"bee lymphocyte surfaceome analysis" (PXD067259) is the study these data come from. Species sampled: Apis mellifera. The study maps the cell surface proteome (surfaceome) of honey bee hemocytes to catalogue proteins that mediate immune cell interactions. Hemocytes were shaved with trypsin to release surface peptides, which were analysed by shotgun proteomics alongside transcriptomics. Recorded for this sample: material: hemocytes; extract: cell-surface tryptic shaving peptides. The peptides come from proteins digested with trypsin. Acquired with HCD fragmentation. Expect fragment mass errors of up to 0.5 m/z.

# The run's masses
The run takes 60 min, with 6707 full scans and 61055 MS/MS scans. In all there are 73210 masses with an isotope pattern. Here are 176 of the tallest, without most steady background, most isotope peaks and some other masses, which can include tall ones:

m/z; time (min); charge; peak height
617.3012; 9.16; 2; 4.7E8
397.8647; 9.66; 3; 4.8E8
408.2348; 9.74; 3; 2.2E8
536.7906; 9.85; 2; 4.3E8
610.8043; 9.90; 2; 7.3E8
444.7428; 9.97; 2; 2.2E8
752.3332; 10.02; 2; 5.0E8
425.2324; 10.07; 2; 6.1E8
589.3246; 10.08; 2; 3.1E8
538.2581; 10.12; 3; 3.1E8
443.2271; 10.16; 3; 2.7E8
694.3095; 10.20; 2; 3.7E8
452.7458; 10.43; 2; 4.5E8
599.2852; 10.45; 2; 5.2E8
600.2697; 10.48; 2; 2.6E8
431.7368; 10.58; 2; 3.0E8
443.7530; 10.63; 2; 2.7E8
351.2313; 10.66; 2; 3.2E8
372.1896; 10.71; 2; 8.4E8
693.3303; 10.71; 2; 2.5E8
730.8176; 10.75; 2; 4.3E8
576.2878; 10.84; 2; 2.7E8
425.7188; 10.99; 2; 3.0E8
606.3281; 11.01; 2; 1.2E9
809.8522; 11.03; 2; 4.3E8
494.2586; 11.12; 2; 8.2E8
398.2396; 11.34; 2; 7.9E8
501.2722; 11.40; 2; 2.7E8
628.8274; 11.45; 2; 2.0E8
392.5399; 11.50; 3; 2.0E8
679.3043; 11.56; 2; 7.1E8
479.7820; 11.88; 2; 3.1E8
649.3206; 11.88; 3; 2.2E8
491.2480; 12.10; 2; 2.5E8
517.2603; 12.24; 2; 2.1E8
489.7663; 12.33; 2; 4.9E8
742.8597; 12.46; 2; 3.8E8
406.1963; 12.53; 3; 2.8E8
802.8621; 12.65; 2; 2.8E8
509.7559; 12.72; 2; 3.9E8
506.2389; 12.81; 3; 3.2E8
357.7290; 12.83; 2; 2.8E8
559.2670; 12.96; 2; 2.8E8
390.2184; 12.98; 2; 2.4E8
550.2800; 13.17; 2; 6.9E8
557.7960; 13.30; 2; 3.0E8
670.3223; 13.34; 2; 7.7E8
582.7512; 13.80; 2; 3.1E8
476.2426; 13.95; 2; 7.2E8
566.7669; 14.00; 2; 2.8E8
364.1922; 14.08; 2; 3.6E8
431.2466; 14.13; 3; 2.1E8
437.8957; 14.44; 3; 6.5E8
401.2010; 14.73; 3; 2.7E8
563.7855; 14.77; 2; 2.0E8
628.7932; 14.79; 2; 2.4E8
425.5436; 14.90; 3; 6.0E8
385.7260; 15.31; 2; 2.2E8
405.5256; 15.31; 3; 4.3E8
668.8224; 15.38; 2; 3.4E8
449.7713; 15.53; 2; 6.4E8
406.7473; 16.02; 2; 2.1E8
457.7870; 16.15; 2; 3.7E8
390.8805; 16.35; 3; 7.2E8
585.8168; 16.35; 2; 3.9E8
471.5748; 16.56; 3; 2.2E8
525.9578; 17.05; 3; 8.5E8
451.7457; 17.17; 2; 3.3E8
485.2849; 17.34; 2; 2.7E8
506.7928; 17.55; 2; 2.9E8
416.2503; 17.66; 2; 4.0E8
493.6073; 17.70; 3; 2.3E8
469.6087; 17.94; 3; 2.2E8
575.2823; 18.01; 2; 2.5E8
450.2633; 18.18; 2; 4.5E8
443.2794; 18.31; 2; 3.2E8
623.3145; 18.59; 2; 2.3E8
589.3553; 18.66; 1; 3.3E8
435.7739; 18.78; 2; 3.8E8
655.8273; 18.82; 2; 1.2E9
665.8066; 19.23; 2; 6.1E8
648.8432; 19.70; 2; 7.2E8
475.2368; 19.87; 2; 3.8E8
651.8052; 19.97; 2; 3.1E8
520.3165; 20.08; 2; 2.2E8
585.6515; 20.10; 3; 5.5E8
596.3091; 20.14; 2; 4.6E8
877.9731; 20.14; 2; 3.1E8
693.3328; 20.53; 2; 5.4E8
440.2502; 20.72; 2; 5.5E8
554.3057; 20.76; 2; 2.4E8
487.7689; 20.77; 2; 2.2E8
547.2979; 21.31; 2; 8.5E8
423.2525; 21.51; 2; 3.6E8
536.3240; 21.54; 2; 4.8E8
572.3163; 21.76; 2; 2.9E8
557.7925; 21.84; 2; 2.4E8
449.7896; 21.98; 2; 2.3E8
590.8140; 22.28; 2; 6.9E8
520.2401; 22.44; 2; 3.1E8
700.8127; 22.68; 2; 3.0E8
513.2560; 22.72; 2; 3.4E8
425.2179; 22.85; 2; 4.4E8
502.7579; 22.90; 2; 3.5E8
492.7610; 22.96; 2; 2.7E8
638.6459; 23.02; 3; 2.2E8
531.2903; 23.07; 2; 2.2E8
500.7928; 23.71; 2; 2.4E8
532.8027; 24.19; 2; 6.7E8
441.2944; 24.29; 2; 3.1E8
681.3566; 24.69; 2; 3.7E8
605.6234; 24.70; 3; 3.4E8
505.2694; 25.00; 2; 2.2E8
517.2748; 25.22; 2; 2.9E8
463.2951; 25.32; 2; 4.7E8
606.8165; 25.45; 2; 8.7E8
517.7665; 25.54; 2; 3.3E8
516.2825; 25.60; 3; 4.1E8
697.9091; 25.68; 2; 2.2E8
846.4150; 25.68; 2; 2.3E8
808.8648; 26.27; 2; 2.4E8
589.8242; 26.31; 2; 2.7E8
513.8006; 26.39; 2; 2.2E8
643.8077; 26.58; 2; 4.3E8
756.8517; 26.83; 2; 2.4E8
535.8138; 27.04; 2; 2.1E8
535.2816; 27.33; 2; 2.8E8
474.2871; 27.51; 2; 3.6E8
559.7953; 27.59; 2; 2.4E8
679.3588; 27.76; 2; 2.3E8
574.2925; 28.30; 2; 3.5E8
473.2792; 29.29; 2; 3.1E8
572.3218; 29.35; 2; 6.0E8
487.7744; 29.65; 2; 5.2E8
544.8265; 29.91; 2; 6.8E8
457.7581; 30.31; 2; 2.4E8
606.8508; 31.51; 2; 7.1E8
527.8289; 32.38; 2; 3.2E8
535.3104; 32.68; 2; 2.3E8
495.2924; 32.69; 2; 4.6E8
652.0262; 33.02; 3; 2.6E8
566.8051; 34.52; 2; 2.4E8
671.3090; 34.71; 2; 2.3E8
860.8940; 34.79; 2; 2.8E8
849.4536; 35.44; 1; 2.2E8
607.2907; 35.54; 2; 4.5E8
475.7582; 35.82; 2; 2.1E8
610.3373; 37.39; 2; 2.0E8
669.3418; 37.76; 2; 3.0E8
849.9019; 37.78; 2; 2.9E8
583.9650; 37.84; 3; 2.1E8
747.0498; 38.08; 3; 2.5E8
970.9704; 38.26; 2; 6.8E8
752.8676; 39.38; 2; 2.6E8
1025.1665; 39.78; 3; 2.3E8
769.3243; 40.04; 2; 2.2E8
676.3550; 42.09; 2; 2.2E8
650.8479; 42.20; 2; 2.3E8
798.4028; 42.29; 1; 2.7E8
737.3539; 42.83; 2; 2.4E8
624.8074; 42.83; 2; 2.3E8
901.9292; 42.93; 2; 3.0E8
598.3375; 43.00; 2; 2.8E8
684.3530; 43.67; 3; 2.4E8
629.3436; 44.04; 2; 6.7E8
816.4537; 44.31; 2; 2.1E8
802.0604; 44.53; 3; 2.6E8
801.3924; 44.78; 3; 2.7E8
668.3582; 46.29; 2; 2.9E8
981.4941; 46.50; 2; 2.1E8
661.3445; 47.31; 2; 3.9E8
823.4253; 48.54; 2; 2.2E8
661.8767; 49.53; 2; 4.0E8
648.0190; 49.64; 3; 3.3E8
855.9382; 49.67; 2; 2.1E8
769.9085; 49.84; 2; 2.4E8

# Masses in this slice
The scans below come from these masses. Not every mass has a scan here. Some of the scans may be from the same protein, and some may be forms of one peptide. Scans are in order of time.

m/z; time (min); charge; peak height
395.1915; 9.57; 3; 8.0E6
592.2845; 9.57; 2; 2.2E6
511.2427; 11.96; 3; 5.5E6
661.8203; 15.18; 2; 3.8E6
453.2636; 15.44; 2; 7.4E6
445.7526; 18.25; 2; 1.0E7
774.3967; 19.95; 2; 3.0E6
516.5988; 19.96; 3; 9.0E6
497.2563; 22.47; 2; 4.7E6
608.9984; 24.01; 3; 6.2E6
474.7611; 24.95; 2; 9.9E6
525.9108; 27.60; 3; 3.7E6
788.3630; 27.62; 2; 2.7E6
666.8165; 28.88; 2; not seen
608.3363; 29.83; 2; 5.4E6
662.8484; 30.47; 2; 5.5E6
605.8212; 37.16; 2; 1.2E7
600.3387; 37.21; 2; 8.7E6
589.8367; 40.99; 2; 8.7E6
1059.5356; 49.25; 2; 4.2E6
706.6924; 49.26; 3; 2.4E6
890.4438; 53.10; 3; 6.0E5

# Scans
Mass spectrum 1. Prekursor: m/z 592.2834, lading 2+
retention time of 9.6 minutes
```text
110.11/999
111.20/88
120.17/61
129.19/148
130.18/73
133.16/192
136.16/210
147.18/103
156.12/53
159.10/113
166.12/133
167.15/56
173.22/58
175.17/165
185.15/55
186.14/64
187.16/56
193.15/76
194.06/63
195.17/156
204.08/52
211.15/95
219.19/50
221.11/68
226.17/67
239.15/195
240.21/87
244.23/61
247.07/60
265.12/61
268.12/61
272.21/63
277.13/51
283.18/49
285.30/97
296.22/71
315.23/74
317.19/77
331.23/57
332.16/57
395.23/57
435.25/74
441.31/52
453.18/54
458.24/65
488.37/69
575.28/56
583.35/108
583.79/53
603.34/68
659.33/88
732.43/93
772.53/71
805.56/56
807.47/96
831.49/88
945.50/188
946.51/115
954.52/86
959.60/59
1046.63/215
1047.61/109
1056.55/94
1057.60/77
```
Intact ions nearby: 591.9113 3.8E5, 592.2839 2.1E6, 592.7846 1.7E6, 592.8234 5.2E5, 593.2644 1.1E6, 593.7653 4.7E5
Sequence: HTNVEQWNR, high, 99%
Protein: Apoptosis inhibitor 5 (LOC551686, A0A7M7RA62)
Labelled peaks: 159.10 (W immonium), 175.17 (y1), 211.15 (a2), 221.11 (b2-H2O), 239.15 (b2), 272.21 (y2-NH3), 435.25 (b4-NH3), 458.24 (y3-NH3), 583.35 (precursor-H2O^2), 603.34 (y4), 732.43 (y5), 831.49 (y6), 945.50 (y7), 946.51 (y7 13C), 1046.63 (y8), 1047.61 (y8 13C)

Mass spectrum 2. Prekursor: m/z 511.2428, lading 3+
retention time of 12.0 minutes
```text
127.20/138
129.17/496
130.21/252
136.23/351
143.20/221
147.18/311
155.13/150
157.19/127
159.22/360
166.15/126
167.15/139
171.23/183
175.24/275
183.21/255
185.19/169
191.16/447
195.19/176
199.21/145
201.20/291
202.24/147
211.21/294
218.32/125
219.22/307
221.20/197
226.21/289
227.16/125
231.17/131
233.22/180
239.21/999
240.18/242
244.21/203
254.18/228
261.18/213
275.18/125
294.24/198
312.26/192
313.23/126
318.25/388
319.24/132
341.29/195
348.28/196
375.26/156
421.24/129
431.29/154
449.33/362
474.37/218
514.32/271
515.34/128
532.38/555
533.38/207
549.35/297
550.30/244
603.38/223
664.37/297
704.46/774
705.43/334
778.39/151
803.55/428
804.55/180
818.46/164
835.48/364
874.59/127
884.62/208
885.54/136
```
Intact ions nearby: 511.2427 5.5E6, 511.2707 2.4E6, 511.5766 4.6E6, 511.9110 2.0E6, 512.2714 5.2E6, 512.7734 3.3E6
Sequence: HTPITFGNDSNSNK, high, 99%
Protein: Apoptosis inhibitor 5 (LOC551686, A0A7M7RA62)
Labelled peaks: 129.17 (y1-H2O), 147.18 (y1), 211.21 (a2), 221.20 (b2-H2O), 239.21 (b2), 244.21 (y2-NH3), 261.18 (y2), 318.25 (b3-H2O), 348.28 (y3), 431.29 (b4-H2O), 449.33 (b4), 532.38 (b5-H2O), 533.38 (b5-H2O 13C), 549.35 (y5), 664.37 (y6), 778.39 (y7), 835.48 (y8)

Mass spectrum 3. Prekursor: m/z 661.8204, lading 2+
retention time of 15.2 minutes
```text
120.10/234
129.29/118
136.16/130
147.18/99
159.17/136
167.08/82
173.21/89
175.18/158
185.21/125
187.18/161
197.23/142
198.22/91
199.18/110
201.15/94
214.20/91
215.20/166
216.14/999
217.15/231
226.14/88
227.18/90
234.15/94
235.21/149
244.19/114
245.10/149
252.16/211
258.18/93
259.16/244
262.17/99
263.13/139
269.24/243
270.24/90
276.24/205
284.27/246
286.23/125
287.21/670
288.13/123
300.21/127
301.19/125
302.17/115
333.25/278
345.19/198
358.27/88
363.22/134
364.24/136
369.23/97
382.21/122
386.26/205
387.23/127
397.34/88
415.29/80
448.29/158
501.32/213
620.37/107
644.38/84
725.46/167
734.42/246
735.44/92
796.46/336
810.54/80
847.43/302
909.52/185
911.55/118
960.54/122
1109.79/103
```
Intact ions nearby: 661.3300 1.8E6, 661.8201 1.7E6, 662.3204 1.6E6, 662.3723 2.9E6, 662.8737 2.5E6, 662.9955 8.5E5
Sequence: FSQIINGDDGTR, high, 99%
Protein: Apoptosis inhibitor 5 (LOC551686, A0A7M7RA62)
Labelled peaks: 175.18 (y1), 235.21 (b2), 258.18 (y2-H2O), 259.16 (y2-NH3), 276.24 (y2), 333.25 (y3), 345.19 (b3-H2O), 363.22 (b3), 448.29 (y4), 620.37 (y6), 734.42 (y7), 735.44 (y7 13C), 847.43 (y8), 960.54 (y9)

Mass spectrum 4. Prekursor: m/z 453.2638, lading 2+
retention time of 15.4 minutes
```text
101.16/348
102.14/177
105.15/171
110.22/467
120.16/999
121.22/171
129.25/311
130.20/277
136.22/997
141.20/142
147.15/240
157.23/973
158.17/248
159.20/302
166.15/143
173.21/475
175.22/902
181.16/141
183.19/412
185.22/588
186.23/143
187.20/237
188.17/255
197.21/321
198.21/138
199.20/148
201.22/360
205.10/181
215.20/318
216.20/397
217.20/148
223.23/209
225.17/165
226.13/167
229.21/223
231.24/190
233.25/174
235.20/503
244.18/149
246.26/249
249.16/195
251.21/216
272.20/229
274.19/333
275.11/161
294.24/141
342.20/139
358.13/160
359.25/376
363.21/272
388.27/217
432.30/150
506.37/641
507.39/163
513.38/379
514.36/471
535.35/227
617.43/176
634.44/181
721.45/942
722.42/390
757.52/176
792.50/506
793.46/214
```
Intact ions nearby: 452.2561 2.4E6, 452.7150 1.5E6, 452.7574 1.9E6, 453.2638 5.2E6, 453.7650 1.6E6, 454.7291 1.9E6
Sequence: LASQFIAR, high, 99%
Protein: Apoptosis inhibitor 5 (LOC551686, A0A7M7RA62)
Labelled peaks: 120.16 (F immonium), 157.23 (a2), 175.22 (y1), 185.22 (b2), 229.21 (y2-NH3), 244.18 (a3), 246.26 (y2), 272.20 (b3), 359.25 (y3), 506.37 (y4), 507.39 (y4 13C), 617.43 (y5-NH3), 634.44 (y5), 721.45 (y6), 722.42 (y6 13C), 792.50 (y7), 793.46 (y7 13C)

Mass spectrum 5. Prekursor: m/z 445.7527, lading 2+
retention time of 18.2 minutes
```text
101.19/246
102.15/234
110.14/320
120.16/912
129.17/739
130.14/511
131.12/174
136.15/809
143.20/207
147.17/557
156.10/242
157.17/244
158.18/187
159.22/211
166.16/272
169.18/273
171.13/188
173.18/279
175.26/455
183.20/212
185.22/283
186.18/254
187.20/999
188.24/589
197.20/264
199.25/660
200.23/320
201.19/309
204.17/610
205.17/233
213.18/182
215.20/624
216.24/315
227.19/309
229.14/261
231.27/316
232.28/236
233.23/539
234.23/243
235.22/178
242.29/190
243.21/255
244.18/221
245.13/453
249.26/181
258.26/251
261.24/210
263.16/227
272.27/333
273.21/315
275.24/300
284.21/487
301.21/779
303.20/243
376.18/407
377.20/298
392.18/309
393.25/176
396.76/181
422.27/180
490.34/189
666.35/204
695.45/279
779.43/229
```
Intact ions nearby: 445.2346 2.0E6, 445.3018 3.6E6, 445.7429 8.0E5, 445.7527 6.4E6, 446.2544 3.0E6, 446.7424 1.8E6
Sequence: VPYDLVGK, low, 40%
Protein: carnitine O-palmitoyltransferase (LOC550695, A0A7M7KYL4), if the peptide is right
Labelled peaks: 129.17 (y1-H2O), 136.15 (Y immonium), 147.17 (y1), 169.18 (a2), 197.20 (b2), 204.17 (y2), 303.20 (y3)

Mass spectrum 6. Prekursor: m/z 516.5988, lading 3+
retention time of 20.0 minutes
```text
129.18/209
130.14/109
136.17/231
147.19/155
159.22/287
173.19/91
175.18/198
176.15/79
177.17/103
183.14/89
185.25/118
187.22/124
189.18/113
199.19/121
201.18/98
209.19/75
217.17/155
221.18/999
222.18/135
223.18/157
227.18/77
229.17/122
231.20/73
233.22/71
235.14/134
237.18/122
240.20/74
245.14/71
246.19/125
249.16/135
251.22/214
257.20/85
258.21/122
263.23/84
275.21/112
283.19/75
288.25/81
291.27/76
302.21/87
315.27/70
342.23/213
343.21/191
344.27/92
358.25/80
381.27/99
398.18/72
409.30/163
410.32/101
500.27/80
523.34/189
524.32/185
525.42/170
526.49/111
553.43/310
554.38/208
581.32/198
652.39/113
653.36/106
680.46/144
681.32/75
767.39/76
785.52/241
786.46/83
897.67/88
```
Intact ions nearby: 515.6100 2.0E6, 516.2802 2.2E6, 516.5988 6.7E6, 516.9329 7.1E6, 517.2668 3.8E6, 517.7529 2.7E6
Sequence: SVRPLLDDENYAR, high, 99%
Protein: carnitine O-palmitoyltransferase (LOC550695, A0A7M7KYL4)
Labelled peaks: 136.17 (Y immonium), 159.22 (a2), 175.18 (y1), 187.22 (b2), 229.17 (y2-NH3), 246.19 (y2), 315.27 (a3), 409.30 (y3), 523.34 (y4), 553.43 (b5), 652.39 (y5), 767.39 (y6)

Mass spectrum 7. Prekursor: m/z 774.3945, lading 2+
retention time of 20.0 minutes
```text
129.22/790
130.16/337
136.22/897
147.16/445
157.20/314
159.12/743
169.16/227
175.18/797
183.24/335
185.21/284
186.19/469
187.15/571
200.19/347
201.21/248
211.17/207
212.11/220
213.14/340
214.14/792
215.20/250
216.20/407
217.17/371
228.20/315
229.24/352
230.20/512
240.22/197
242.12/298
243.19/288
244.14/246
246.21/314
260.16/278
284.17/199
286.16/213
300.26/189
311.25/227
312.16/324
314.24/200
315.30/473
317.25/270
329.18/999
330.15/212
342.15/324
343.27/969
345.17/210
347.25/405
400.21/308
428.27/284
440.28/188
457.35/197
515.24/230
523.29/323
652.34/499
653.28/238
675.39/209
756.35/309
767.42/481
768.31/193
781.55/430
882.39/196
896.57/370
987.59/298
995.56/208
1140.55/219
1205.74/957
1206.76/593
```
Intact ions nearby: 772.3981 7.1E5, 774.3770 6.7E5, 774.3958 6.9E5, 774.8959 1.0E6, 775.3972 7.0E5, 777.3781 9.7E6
Same neutral mass as scan 6, at another charge and at about the same time. Recurring here: that scan's b2, y1, y2, y4, y5 and y6.
Sequence: SVRPLLDDENYAR, high, 99%
Protein: carnitine O-palmitoyltransferase (LOC550695, A0A7M7KYL4)
Labelled peaks: 136.22 (Y immonium), 157.20 (y1-H2O), 159.12 (a2), 169.16 (b2-H2O), 175.18 (y1), 187.15 (b2), 228.20 (y2-H2O), 246.21 (y2), 315.30 (a3), 343.27 (b3), 440.28 (b4), 523.29 (y4), 652.34 (y5), 653.28 (y5 13C), 767.42 (y6), 768.31 (y6 13C), 781.55 (b7), 882.39 (y7), 896.57 (b8), 995.56 (y8), 1205.74 (y10), 1206.76 (y10 13C)

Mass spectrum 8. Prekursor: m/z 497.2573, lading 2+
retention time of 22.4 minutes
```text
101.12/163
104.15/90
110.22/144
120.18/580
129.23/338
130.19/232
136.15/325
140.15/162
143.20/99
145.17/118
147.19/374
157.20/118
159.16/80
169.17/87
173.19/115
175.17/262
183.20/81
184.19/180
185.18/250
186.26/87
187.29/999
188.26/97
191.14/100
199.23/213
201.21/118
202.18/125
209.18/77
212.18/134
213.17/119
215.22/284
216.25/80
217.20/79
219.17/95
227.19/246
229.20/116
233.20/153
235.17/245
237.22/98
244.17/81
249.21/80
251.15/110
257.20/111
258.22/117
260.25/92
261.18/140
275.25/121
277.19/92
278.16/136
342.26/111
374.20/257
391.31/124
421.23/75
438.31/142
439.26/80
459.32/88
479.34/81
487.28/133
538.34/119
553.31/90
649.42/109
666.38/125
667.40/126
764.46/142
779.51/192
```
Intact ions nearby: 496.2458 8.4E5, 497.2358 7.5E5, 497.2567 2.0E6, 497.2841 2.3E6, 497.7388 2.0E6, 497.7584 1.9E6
Sequence: QTPEFLMK, high, 99%
Protein: Apoptosis inhibitor 5 (LOC551686, A0A7M7RA62)
Labelled peaks: 101.12 (a1), 104.15 (M immonium), 120.18 (F immonium), 129.23 (y1-H2O), 147.19 (y1), 202.18 (a2), 212.18 (b2-H2O), 260.25 (y2-H2O), 278.16 (y2), 391.31 (y3), 438.31 (b4-H2O), 538.34 (y4), 667.40 (y5), 764.46 (y6)

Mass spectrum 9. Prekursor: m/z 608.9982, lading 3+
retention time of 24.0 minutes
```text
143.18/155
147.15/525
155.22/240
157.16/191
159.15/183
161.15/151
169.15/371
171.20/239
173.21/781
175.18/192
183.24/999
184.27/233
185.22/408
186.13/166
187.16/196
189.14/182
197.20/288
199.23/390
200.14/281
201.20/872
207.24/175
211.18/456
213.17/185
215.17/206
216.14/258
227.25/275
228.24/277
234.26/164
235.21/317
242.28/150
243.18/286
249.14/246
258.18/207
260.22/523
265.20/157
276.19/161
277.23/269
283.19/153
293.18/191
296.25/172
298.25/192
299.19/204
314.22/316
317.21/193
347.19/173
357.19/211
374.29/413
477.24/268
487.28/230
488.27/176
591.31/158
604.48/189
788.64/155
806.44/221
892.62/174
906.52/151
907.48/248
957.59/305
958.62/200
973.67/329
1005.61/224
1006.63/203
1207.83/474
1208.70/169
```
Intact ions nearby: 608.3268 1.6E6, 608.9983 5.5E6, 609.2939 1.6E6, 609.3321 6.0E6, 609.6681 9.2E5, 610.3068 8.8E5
Sequence: LSTSQTPHGQTSLINLK, high, 99%
Protein: carnitine O-palmitoyltransferase (LOC550695, A0A7M7KYL4)
Labelled peaks: 147.15 (y1), 173.21 (a2), 183.24 (b2-H2O), 201.20 (b2), 242.28 (y2-H2O), 243.18 (y2-NH3), 260.22 (y2), 374.29 (y3), 487.28 (y9^2 or y4), 604.48 (y11^2 or b12-H2O^2), 788.64 (y7), 973.67 (y9), 1207.83 (y11), 1208.70 (y11 13C)

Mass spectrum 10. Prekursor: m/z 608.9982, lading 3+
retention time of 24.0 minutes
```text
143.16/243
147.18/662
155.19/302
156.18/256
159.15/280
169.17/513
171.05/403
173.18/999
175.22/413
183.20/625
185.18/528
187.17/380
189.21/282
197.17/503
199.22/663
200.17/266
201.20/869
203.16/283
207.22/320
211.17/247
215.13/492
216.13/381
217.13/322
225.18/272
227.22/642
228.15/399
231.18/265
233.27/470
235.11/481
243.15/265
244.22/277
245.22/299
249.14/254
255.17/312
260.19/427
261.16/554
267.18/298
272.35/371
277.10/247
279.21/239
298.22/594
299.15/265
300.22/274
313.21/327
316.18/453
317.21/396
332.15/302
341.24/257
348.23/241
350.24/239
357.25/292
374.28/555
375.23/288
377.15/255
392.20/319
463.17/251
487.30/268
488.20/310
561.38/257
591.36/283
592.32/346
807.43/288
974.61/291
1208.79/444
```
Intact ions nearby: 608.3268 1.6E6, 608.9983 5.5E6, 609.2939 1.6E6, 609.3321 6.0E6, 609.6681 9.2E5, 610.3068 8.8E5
Same precursor as scan 9 and at about the same time. Recurring here: that scan's b2, y1, y2 and y3.
Sequence: LSTSQTPHGQTSLINLK, fairly high, 90%
Protein: carnitine O-palmitoyltransferase (LOC550695, A0A7M7KYL4)
Labelled peaks: 147.18 (y1), 173.18 (a2), 183.20 (b2-H2O), 201.20 (b2), 243.15 (y2-NH3), 244.22 (y4^2), 260.19 (y2), 357.25 (y3-NH3), 374.28 (y3), 487.30 (y4 or y9^2)

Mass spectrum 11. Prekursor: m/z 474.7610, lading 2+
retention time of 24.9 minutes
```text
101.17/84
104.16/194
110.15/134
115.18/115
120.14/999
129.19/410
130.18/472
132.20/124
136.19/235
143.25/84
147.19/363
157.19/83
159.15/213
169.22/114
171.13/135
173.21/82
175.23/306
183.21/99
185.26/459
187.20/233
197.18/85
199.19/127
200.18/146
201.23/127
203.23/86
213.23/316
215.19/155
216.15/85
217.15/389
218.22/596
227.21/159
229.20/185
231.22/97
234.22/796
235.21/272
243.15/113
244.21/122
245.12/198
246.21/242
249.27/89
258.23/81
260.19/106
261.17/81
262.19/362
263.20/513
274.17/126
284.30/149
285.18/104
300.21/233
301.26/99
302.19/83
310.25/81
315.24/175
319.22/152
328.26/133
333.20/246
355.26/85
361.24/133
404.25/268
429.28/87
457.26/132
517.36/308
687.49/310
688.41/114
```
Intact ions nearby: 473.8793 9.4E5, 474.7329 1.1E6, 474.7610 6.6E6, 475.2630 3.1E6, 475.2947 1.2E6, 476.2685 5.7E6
Sequence: NFGILADAK, high, 99%
Protein: Apoptosis inhibitor 5 (LOC551686, A0A7M7RA62)
Labelled peaks: 120.14 (F immonium), 129.19 (y1-H2O), 147.19 (y1), 200.18 (y2-H2O), 218.22 (y2), 234.22 (a2), 244.21 (b2-H2O), 245.12 (b2-NH3), 262.19 (b2), 315.24 (y3-H2O), 319.22 (b3), 333.20 (y3), 404.25 (y4), 517.36 (y5), 687.49 (y7), 688.41 (y7 13C)

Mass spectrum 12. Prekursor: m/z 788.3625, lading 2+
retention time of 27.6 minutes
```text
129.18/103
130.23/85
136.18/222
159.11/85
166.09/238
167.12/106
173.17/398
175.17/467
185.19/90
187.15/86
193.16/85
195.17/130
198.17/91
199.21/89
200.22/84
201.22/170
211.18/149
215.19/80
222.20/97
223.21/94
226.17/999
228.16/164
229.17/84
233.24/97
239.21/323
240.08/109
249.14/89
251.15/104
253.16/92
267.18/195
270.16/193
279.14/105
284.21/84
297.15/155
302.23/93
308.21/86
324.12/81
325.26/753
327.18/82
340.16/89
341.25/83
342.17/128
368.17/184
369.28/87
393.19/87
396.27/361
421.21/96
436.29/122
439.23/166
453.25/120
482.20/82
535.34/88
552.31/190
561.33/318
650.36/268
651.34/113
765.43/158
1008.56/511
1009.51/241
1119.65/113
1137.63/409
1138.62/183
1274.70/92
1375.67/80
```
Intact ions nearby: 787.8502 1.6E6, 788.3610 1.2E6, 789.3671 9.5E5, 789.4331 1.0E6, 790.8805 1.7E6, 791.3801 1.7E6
Sequence: SITHEGWDVNFDR, high, 99%
Protein: carnitine O-palmitoyltransferase (LOC550695, A0A7M7KYL4)
Labelled peaks: 159.11 (W immonium), 173.17 (a2), 175.17 (y1), 201.22 (b2), 284.21 (b3-H2O), 302.23 (b3), 421.21 (b4-H2O), 439.23 (b4), 650.36 (y5), 651.34 (y5 13C), 765.43 (y6), 1008.56 (y8), 1009.51 (y8 13C), 1137.63 (y9), 1138.62 (y9 13C), 1274.70 (y10), 1375.67 (y11)

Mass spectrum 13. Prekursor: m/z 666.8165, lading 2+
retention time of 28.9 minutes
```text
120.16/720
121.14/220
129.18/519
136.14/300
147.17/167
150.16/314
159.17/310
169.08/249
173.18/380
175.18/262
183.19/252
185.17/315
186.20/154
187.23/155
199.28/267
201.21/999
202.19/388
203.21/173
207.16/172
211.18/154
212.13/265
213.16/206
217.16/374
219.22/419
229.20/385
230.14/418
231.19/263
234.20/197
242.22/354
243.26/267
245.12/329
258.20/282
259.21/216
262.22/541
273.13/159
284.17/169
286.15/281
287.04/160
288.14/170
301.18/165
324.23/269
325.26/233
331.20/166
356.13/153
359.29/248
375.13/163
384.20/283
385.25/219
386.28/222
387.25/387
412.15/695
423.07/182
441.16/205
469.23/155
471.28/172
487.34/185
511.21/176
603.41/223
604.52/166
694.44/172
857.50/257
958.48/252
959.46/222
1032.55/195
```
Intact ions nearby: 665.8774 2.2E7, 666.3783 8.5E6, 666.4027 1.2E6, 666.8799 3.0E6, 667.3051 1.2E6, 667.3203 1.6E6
Sequence: FNLTYEASMTR, high, 99%
Protein: carnitine O-palmitoyltransferase (LOC550695, A0A7M7KYL4)
Labelled peaks: 136.14 (Y immonium), 175.18 (y1), 234.20 (a2), 245.12 (b2-NH3), 258.20 (y2-H2O), 262.22 (b2), 375.13 (b3), 694.44 (y6), 857.50 (y7), 958.48 (y8)

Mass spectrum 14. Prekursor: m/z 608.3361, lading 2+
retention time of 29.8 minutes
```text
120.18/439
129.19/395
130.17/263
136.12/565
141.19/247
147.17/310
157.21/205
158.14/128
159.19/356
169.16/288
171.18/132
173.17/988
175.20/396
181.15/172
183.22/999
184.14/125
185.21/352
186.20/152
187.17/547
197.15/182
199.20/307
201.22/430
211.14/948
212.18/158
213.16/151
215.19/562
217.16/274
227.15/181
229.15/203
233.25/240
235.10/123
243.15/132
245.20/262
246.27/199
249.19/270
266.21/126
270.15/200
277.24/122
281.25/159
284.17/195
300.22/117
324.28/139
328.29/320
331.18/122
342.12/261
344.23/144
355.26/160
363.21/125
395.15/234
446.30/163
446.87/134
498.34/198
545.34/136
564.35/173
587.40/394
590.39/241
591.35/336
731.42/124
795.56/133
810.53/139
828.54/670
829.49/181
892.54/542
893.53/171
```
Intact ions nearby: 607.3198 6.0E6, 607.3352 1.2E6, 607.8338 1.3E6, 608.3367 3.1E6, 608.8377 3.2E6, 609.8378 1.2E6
Sequence: LPLPSVVDTM(ox)K, high, 99%
Protein: carnitine O-palmitoyltransferase (LOC550695, A0A7M7KYL4)
Labelled peaks: 129.19 (y1-H2O), 147.17 (y1), 183.22 (a2), 211.14 (b2), 277.24 (y2-NH3), 324.28 (b3), 395.15 (y3), 446.87 (y8^2), 795.56 (y7), 892.54 (y8), 893.53 (y8 13C)

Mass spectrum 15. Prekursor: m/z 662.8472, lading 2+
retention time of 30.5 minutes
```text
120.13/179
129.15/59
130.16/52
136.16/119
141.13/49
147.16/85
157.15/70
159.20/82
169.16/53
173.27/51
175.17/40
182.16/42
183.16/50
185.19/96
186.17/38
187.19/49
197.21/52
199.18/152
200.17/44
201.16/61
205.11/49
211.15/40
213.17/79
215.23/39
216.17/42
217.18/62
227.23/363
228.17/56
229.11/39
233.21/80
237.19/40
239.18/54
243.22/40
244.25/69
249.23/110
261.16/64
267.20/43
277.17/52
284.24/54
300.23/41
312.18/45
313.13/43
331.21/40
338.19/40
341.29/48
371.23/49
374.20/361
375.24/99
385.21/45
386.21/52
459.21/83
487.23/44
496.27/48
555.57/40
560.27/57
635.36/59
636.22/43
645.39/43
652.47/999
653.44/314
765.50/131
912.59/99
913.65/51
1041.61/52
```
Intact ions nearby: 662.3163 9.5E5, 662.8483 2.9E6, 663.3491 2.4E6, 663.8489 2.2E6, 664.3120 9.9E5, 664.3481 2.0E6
Sequence: GEPEFIPPSPVR, high, 99%
Protein: carnitine O-palmitoyltransferase (LOC550695, A0A7M7KYL4)
Labelled peaks: 120.13 (F immonium), 157.15 (y1-H2O), 159.20 (a2), 169.16 (b2-H2O), 175.17 (y1), 187.19 (b2), 284.24 (b3), 371.23 (y3), 374.20 (y7-H2O^2), 385.21 (a4), 560.27 (b5), 635.36 (y6-NH3), 645.39 (a6), 652.47 (y6), 653.44 (y6 13C), 765.50 (y7), 912.59 (y8), 913.65 (y8 13C), 1041.61 (y9)

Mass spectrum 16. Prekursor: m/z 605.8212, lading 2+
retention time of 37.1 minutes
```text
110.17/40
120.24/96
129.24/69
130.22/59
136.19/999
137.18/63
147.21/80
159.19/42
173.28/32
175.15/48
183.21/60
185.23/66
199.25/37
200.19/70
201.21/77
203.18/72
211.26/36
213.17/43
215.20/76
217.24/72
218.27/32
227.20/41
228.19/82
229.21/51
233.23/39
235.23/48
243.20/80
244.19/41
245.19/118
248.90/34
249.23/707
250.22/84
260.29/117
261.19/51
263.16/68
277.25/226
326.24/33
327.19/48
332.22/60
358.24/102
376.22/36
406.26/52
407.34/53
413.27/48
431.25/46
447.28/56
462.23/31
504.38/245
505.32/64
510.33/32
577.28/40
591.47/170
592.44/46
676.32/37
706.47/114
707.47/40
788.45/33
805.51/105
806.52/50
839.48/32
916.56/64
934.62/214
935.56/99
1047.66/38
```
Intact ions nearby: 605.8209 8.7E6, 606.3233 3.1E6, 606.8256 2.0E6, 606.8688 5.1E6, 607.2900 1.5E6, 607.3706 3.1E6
Sequence: YLEVDSPFLK, high, 99%
Protein: carnitine O-palmitoyltransferase (LOC550695, A0A7M7KYL4)
Labelled peaks: 120.24 (F immonium), 129.24 (y1-H2O), 147.21 (y1), 243.20 (y2-NH3), 249.23 (a2), 260.29 (y2), 277.25 (b2), 406.26 (b3), 407.34 (y3), 504.38 (y4), 505.32 (b4), 591.47 (y5), 706.47 (y6), 788.45 (y7-NH3), 805.51 (y7), 806.52 (y7 13C), 916.56 (y8-H2O), 934.62 (y8), 935.56 (y8 13C), 1047.66 (y9)

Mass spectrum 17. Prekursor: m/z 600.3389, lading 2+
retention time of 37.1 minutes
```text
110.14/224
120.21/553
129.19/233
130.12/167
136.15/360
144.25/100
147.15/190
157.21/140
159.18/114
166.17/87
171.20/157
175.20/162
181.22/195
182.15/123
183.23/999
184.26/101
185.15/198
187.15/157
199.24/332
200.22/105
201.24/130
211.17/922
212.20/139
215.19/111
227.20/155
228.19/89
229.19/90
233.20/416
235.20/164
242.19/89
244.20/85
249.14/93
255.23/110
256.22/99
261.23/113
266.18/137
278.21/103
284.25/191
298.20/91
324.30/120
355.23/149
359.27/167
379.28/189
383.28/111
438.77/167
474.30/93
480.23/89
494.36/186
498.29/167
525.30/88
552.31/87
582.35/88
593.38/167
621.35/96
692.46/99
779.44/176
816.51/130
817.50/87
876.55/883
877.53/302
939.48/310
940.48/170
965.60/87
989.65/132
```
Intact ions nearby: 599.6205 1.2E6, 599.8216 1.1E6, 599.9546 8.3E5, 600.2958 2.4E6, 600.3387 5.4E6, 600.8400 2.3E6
Compared with scan 14, the neutral mass is about 15.99 Da lighter. Shared peaks include that scan's b2, b3 and y1. Shifted by that mass, divided by the ion's charge: scan 14's y3 to 379.28, y7 to 779.44, y8 to 876.55, y8^2 to 438.77.
Sequence: LPLPSVVDTMK, high, 99%
Protein: carnitine O-palmitoyltransferase (LOC550695, A0A7M7KYL4)
Labelled peaks: 129.19 (y1-H2O), 147.15 (y1), 183.23 (a2), 211.17 (b2), 261.23 (y2-NH3), 278.21 (y2), 324.30 (b3), 379.28 (y3), 438.77 (y8^2), 494.36 (y4), 593.38 (y5), 692.46 (y6), 779.44 (y7), 876.55 (y8), 877.53 (y8 13C), 989.65 (y9)

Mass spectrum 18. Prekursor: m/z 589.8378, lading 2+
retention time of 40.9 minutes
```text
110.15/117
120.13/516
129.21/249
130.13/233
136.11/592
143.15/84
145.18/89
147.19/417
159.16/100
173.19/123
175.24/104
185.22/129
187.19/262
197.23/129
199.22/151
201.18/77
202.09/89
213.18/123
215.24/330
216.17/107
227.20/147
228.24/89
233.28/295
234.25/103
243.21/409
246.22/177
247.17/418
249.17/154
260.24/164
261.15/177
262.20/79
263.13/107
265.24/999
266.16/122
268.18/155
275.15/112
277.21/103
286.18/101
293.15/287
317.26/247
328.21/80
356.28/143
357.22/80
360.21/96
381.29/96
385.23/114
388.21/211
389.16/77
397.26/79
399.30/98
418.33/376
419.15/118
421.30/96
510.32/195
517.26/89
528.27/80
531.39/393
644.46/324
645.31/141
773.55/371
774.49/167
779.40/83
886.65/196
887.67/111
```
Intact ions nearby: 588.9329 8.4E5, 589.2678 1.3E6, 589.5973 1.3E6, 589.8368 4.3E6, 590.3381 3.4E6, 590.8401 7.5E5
Sequence: EYLEILTAVK, high, 99%
Protein: Apoptosis inhibitor 5 (LOC551686, A0A7M7RA62)
Labelled peaks: 129.21 (y1-H2O), 136.11 (Y immonium), 147.19 (y1), 246.22 (y2), 265.24 (a2), 275.15 (b2-H2O), 293.15 (b2), 317.26 (y3), 388.21 (b3-H2O), 389.16 (b3-H2O 13C), 418.33 (y4), 419.15 (y4 13C), 517.26 (b4-H2O), 531.39 (y5), 644.46 (y6), 645.31 (y6 13C), 773.55 (y7), 774.49 (y7 13C), 886.65 (y8), 887.67 (y8 13C)

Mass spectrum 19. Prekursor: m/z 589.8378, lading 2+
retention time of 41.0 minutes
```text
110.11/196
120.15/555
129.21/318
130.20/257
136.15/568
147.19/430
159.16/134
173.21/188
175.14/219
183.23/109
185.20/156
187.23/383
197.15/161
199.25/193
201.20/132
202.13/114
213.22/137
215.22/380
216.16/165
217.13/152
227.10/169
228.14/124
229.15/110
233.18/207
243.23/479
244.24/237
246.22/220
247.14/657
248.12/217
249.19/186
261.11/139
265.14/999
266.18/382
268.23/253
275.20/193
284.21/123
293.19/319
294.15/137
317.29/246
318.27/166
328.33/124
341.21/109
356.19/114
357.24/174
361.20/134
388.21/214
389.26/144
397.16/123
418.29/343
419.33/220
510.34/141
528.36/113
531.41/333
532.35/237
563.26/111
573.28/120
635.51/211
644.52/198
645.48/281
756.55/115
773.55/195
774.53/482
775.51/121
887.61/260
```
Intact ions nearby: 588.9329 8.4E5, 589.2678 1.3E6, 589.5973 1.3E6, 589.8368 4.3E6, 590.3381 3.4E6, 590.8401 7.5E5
Same precursor as scan 18 and at about the same time. Shared peaks include scan 18's b2, y1, y2, y3, y4, y5, y6 and y7.
Sequence: EYLEILTAVK, high, 99%
Protein: Apoptosis inhibitor 5 (LOC551686, A0A7M7RA62)
Labelled peaks: 129.21 (y1-H2O), 136.15 (Y immonium), 147.19 (y1), 246.22 (y2), 265.14 (a2), 275.20 (b2-H2O), 293.19 (b2), 317.29 (y3), 388.21 (b3-H2O), 418.29 (y4), 531.41 (y5), 644.52 (y6), 756.55 (y7-NH3), 773.55 (y7)

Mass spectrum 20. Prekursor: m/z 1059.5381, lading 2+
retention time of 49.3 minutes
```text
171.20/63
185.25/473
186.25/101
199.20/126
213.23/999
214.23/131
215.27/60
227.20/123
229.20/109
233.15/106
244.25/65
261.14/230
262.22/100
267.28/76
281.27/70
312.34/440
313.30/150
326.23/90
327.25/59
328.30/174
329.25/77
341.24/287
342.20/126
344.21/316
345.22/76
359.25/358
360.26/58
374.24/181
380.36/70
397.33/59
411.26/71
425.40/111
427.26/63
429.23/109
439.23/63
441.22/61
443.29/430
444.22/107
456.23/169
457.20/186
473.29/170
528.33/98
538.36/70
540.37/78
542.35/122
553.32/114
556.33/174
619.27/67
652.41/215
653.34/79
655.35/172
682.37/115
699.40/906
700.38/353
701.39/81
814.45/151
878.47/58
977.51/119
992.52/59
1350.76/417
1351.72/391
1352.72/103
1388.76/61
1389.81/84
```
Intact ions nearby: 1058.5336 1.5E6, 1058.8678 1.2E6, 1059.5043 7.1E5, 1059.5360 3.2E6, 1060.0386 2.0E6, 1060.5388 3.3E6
Sequence: IVVLDDIPYIYDPENPDK, high, 99%
Protein: carnitine O-palmitoyltransferase (LOC550695, A0A7M7KYL4)
Labelled peaks: 185.25 (a2), 213.23 (b2), 244.25 (y2-H2O), 262.22 (y2), 312.34 (b3), 341.24 (y3-H2O), 359.25 (y3), 360.26 (y3 13C), 397.33 (a4), 425.40 (b4), 456.23 (y4-NH3), 473.29 (y4), 540.37 (b5), 655.35 (b6), 682.37 (y6-NH3), 699.40 (y6), 700.38 (y6 13C), 814.45 (y7), 977.51 (y8), 1350.76 (y11), 1351.72 (y11 13C)

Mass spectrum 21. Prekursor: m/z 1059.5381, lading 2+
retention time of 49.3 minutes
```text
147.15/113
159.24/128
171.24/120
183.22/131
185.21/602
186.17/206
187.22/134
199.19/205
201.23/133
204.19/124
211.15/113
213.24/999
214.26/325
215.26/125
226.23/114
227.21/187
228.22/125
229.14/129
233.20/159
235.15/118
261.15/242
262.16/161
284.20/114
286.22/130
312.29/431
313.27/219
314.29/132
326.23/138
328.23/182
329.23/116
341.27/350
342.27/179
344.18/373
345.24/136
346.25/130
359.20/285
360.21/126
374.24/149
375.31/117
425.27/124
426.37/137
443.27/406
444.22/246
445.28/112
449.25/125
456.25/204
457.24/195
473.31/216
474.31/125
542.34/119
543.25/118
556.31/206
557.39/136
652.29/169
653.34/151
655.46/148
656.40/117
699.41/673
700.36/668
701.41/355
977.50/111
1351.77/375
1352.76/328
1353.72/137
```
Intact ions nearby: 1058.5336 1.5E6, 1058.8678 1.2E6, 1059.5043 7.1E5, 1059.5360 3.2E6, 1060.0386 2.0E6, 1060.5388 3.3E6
Same precursor as scan 20 and at about the same time. Shared peaks include scan 20's b3, b4, b6, y2, y3, y4, y6 and y8.
Sequence: IVVLDDIPYIYDPENPDK, high, 99%
Protein: carnitine O-palmitoyltransferase (LOC550695, A0A7M7KYL4)
Labelled peaks: 147.15 (y1), 185.21 (a2), 213.24 (b2), 262.16 (y2), 284.20 (a3), 312.29 (b3), 341.27 (y3-H2O), 359.20 (y3), 425.27 (b4), 456.25 (y4-NH3), 473.31 (y4), 655.46 (b6), 699.41 (y6), 977.50 (y8)

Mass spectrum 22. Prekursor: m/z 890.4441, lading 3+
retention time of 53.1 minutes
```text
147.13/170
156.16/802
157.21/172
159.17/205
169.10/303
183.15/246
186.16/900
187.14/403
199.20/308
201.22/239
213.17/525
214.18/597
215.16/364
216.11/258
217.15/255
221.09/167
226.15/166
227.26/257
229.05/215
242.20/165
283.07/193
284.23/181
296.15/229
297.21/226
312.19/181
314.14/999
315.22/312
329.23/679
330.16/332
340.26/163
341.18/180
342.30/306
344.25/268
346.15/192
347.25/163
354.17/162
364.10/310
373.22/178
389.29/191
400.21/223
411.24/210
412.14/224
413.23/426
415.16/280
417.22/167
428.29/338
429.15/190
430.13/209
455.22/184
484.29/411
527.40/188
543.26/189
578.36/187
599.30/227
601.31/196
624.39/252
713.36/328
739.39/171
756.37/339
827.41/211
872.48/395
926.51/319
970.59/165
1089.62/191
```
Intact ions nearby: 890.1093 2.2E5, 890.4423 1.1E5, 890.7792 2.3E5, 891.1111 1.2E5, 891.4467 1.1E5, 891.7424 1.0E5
Sequence: no confident match

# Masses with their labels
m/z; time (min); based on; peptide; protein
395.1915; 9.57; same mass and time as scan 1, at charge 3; HTNVEQWNR; Apoptosis inhibitor 5 (A0A7M7RA62)
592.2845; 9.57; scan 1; HTNVEQWNR; Apoptosis inhibitor 5 (A0A7M7RA62)
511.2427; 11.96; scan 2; HTPITFGNDSNSNK; Apoptosis inhibitor 5 (A0A7M7RA62)
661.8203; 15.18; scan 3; FSQIINGDDGTR; Apoptosis inhibitor 5 (A0A7M7RA62)
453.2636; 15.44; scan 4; LASQFIAR; Apoptosis inhibitor 5 (A0A7M7RA62)
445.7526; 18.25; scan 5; VPYDLVGK (only a guess); carnitine O-palmitoyltransferase (A0A7M7KYL4), if the peptide is right
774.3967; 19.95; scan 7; SVRPLLDDENYAR; carnitine O-palmitoyltransferase (A0A7M7KYL4)
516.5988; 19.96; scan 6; SVRPLLDDENYAR; carnitine O-palmitoyltransferase (A0A7M7KYL4)
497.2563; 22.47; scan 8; QTPEFLMK; Apoptosis inhibitor 5 (A0A7M7RA62)
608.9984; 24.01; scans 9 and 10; LSTSQTPHGQTSLINLK; carnitine O-palmitoyltransferase (A0A7M7KYL4)
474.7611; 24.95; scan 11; NFGILADAK; Apoptosis inhibitor 5 (A0A7M7RA62)
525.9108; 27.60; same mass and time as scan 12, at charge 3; SITHEGWDVNFDR; carnitine O-palmitoyltransferase (A0A7M7KYL4)
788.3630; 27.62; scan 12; SITHEGWDVNFDR; carnitine O-palmitoyltransferase (A0A7M7KYL4)
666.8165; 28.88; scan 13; FNLTYEASMTR; carnitine O-palmitoyltransferase (A0A7M7KYL4)
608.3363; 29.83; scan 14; LPLPSVVDTM(ox)K; carnitine O-palmitoyltransferase (A0A7M7KYL4)
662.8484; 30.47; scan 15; GEPEFIPPSPVR; carnitine O-palmitoyltransferase (A0A7M7KYL4)
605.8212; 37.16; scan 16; YLEVDSPFLK; carnitine O-palmitoyltransferase (A0A7M7KYL4)
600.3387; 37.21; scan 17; LPLPSVVDTMK; carnitine O-palmitoyltransferase (A0A7M7KYL4)
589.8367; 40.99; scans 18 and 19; EYLEILTAVK; Apoptosis inhibitor 5 (A0A7M7RA62)
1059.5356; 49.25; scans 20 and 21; IVVLDDIPYIYDPENPDK; carnitine O-palmitoyltransferase (A0A7M7KYL4)
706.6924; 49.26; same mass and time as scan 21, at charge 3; IVVLDDIPYIYDPENPDK; carnitine O-palmitoyltransferase (A0A7M7KYL4)
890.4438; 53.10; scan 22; no label; -

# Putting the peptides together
- Scans 1, 2, 3, 4, 8, 11, 18 and 19: 7 peptides of Apoptosis inhibitor 5 (LOC551686, A0A7M7RA62). These scans cover residues 21-29, 38-47, 55-62, 150-161, 242-250, 362-369 and 466-479 of its 535 residues.
- Scans 6, 7, 9, 10, 12, 13, 14, 15, 16, 17, 20 and 21: 8 peptides of carnitine O-palmitoyltransferase (LOC550695, A0A7M7KYL4). These scans cover residues 13-25, 174-184, 189-201, 416-433, 525-536, 604-614, 685-694 and 703-719 of its 798 residues. Scan 5 may belong here too.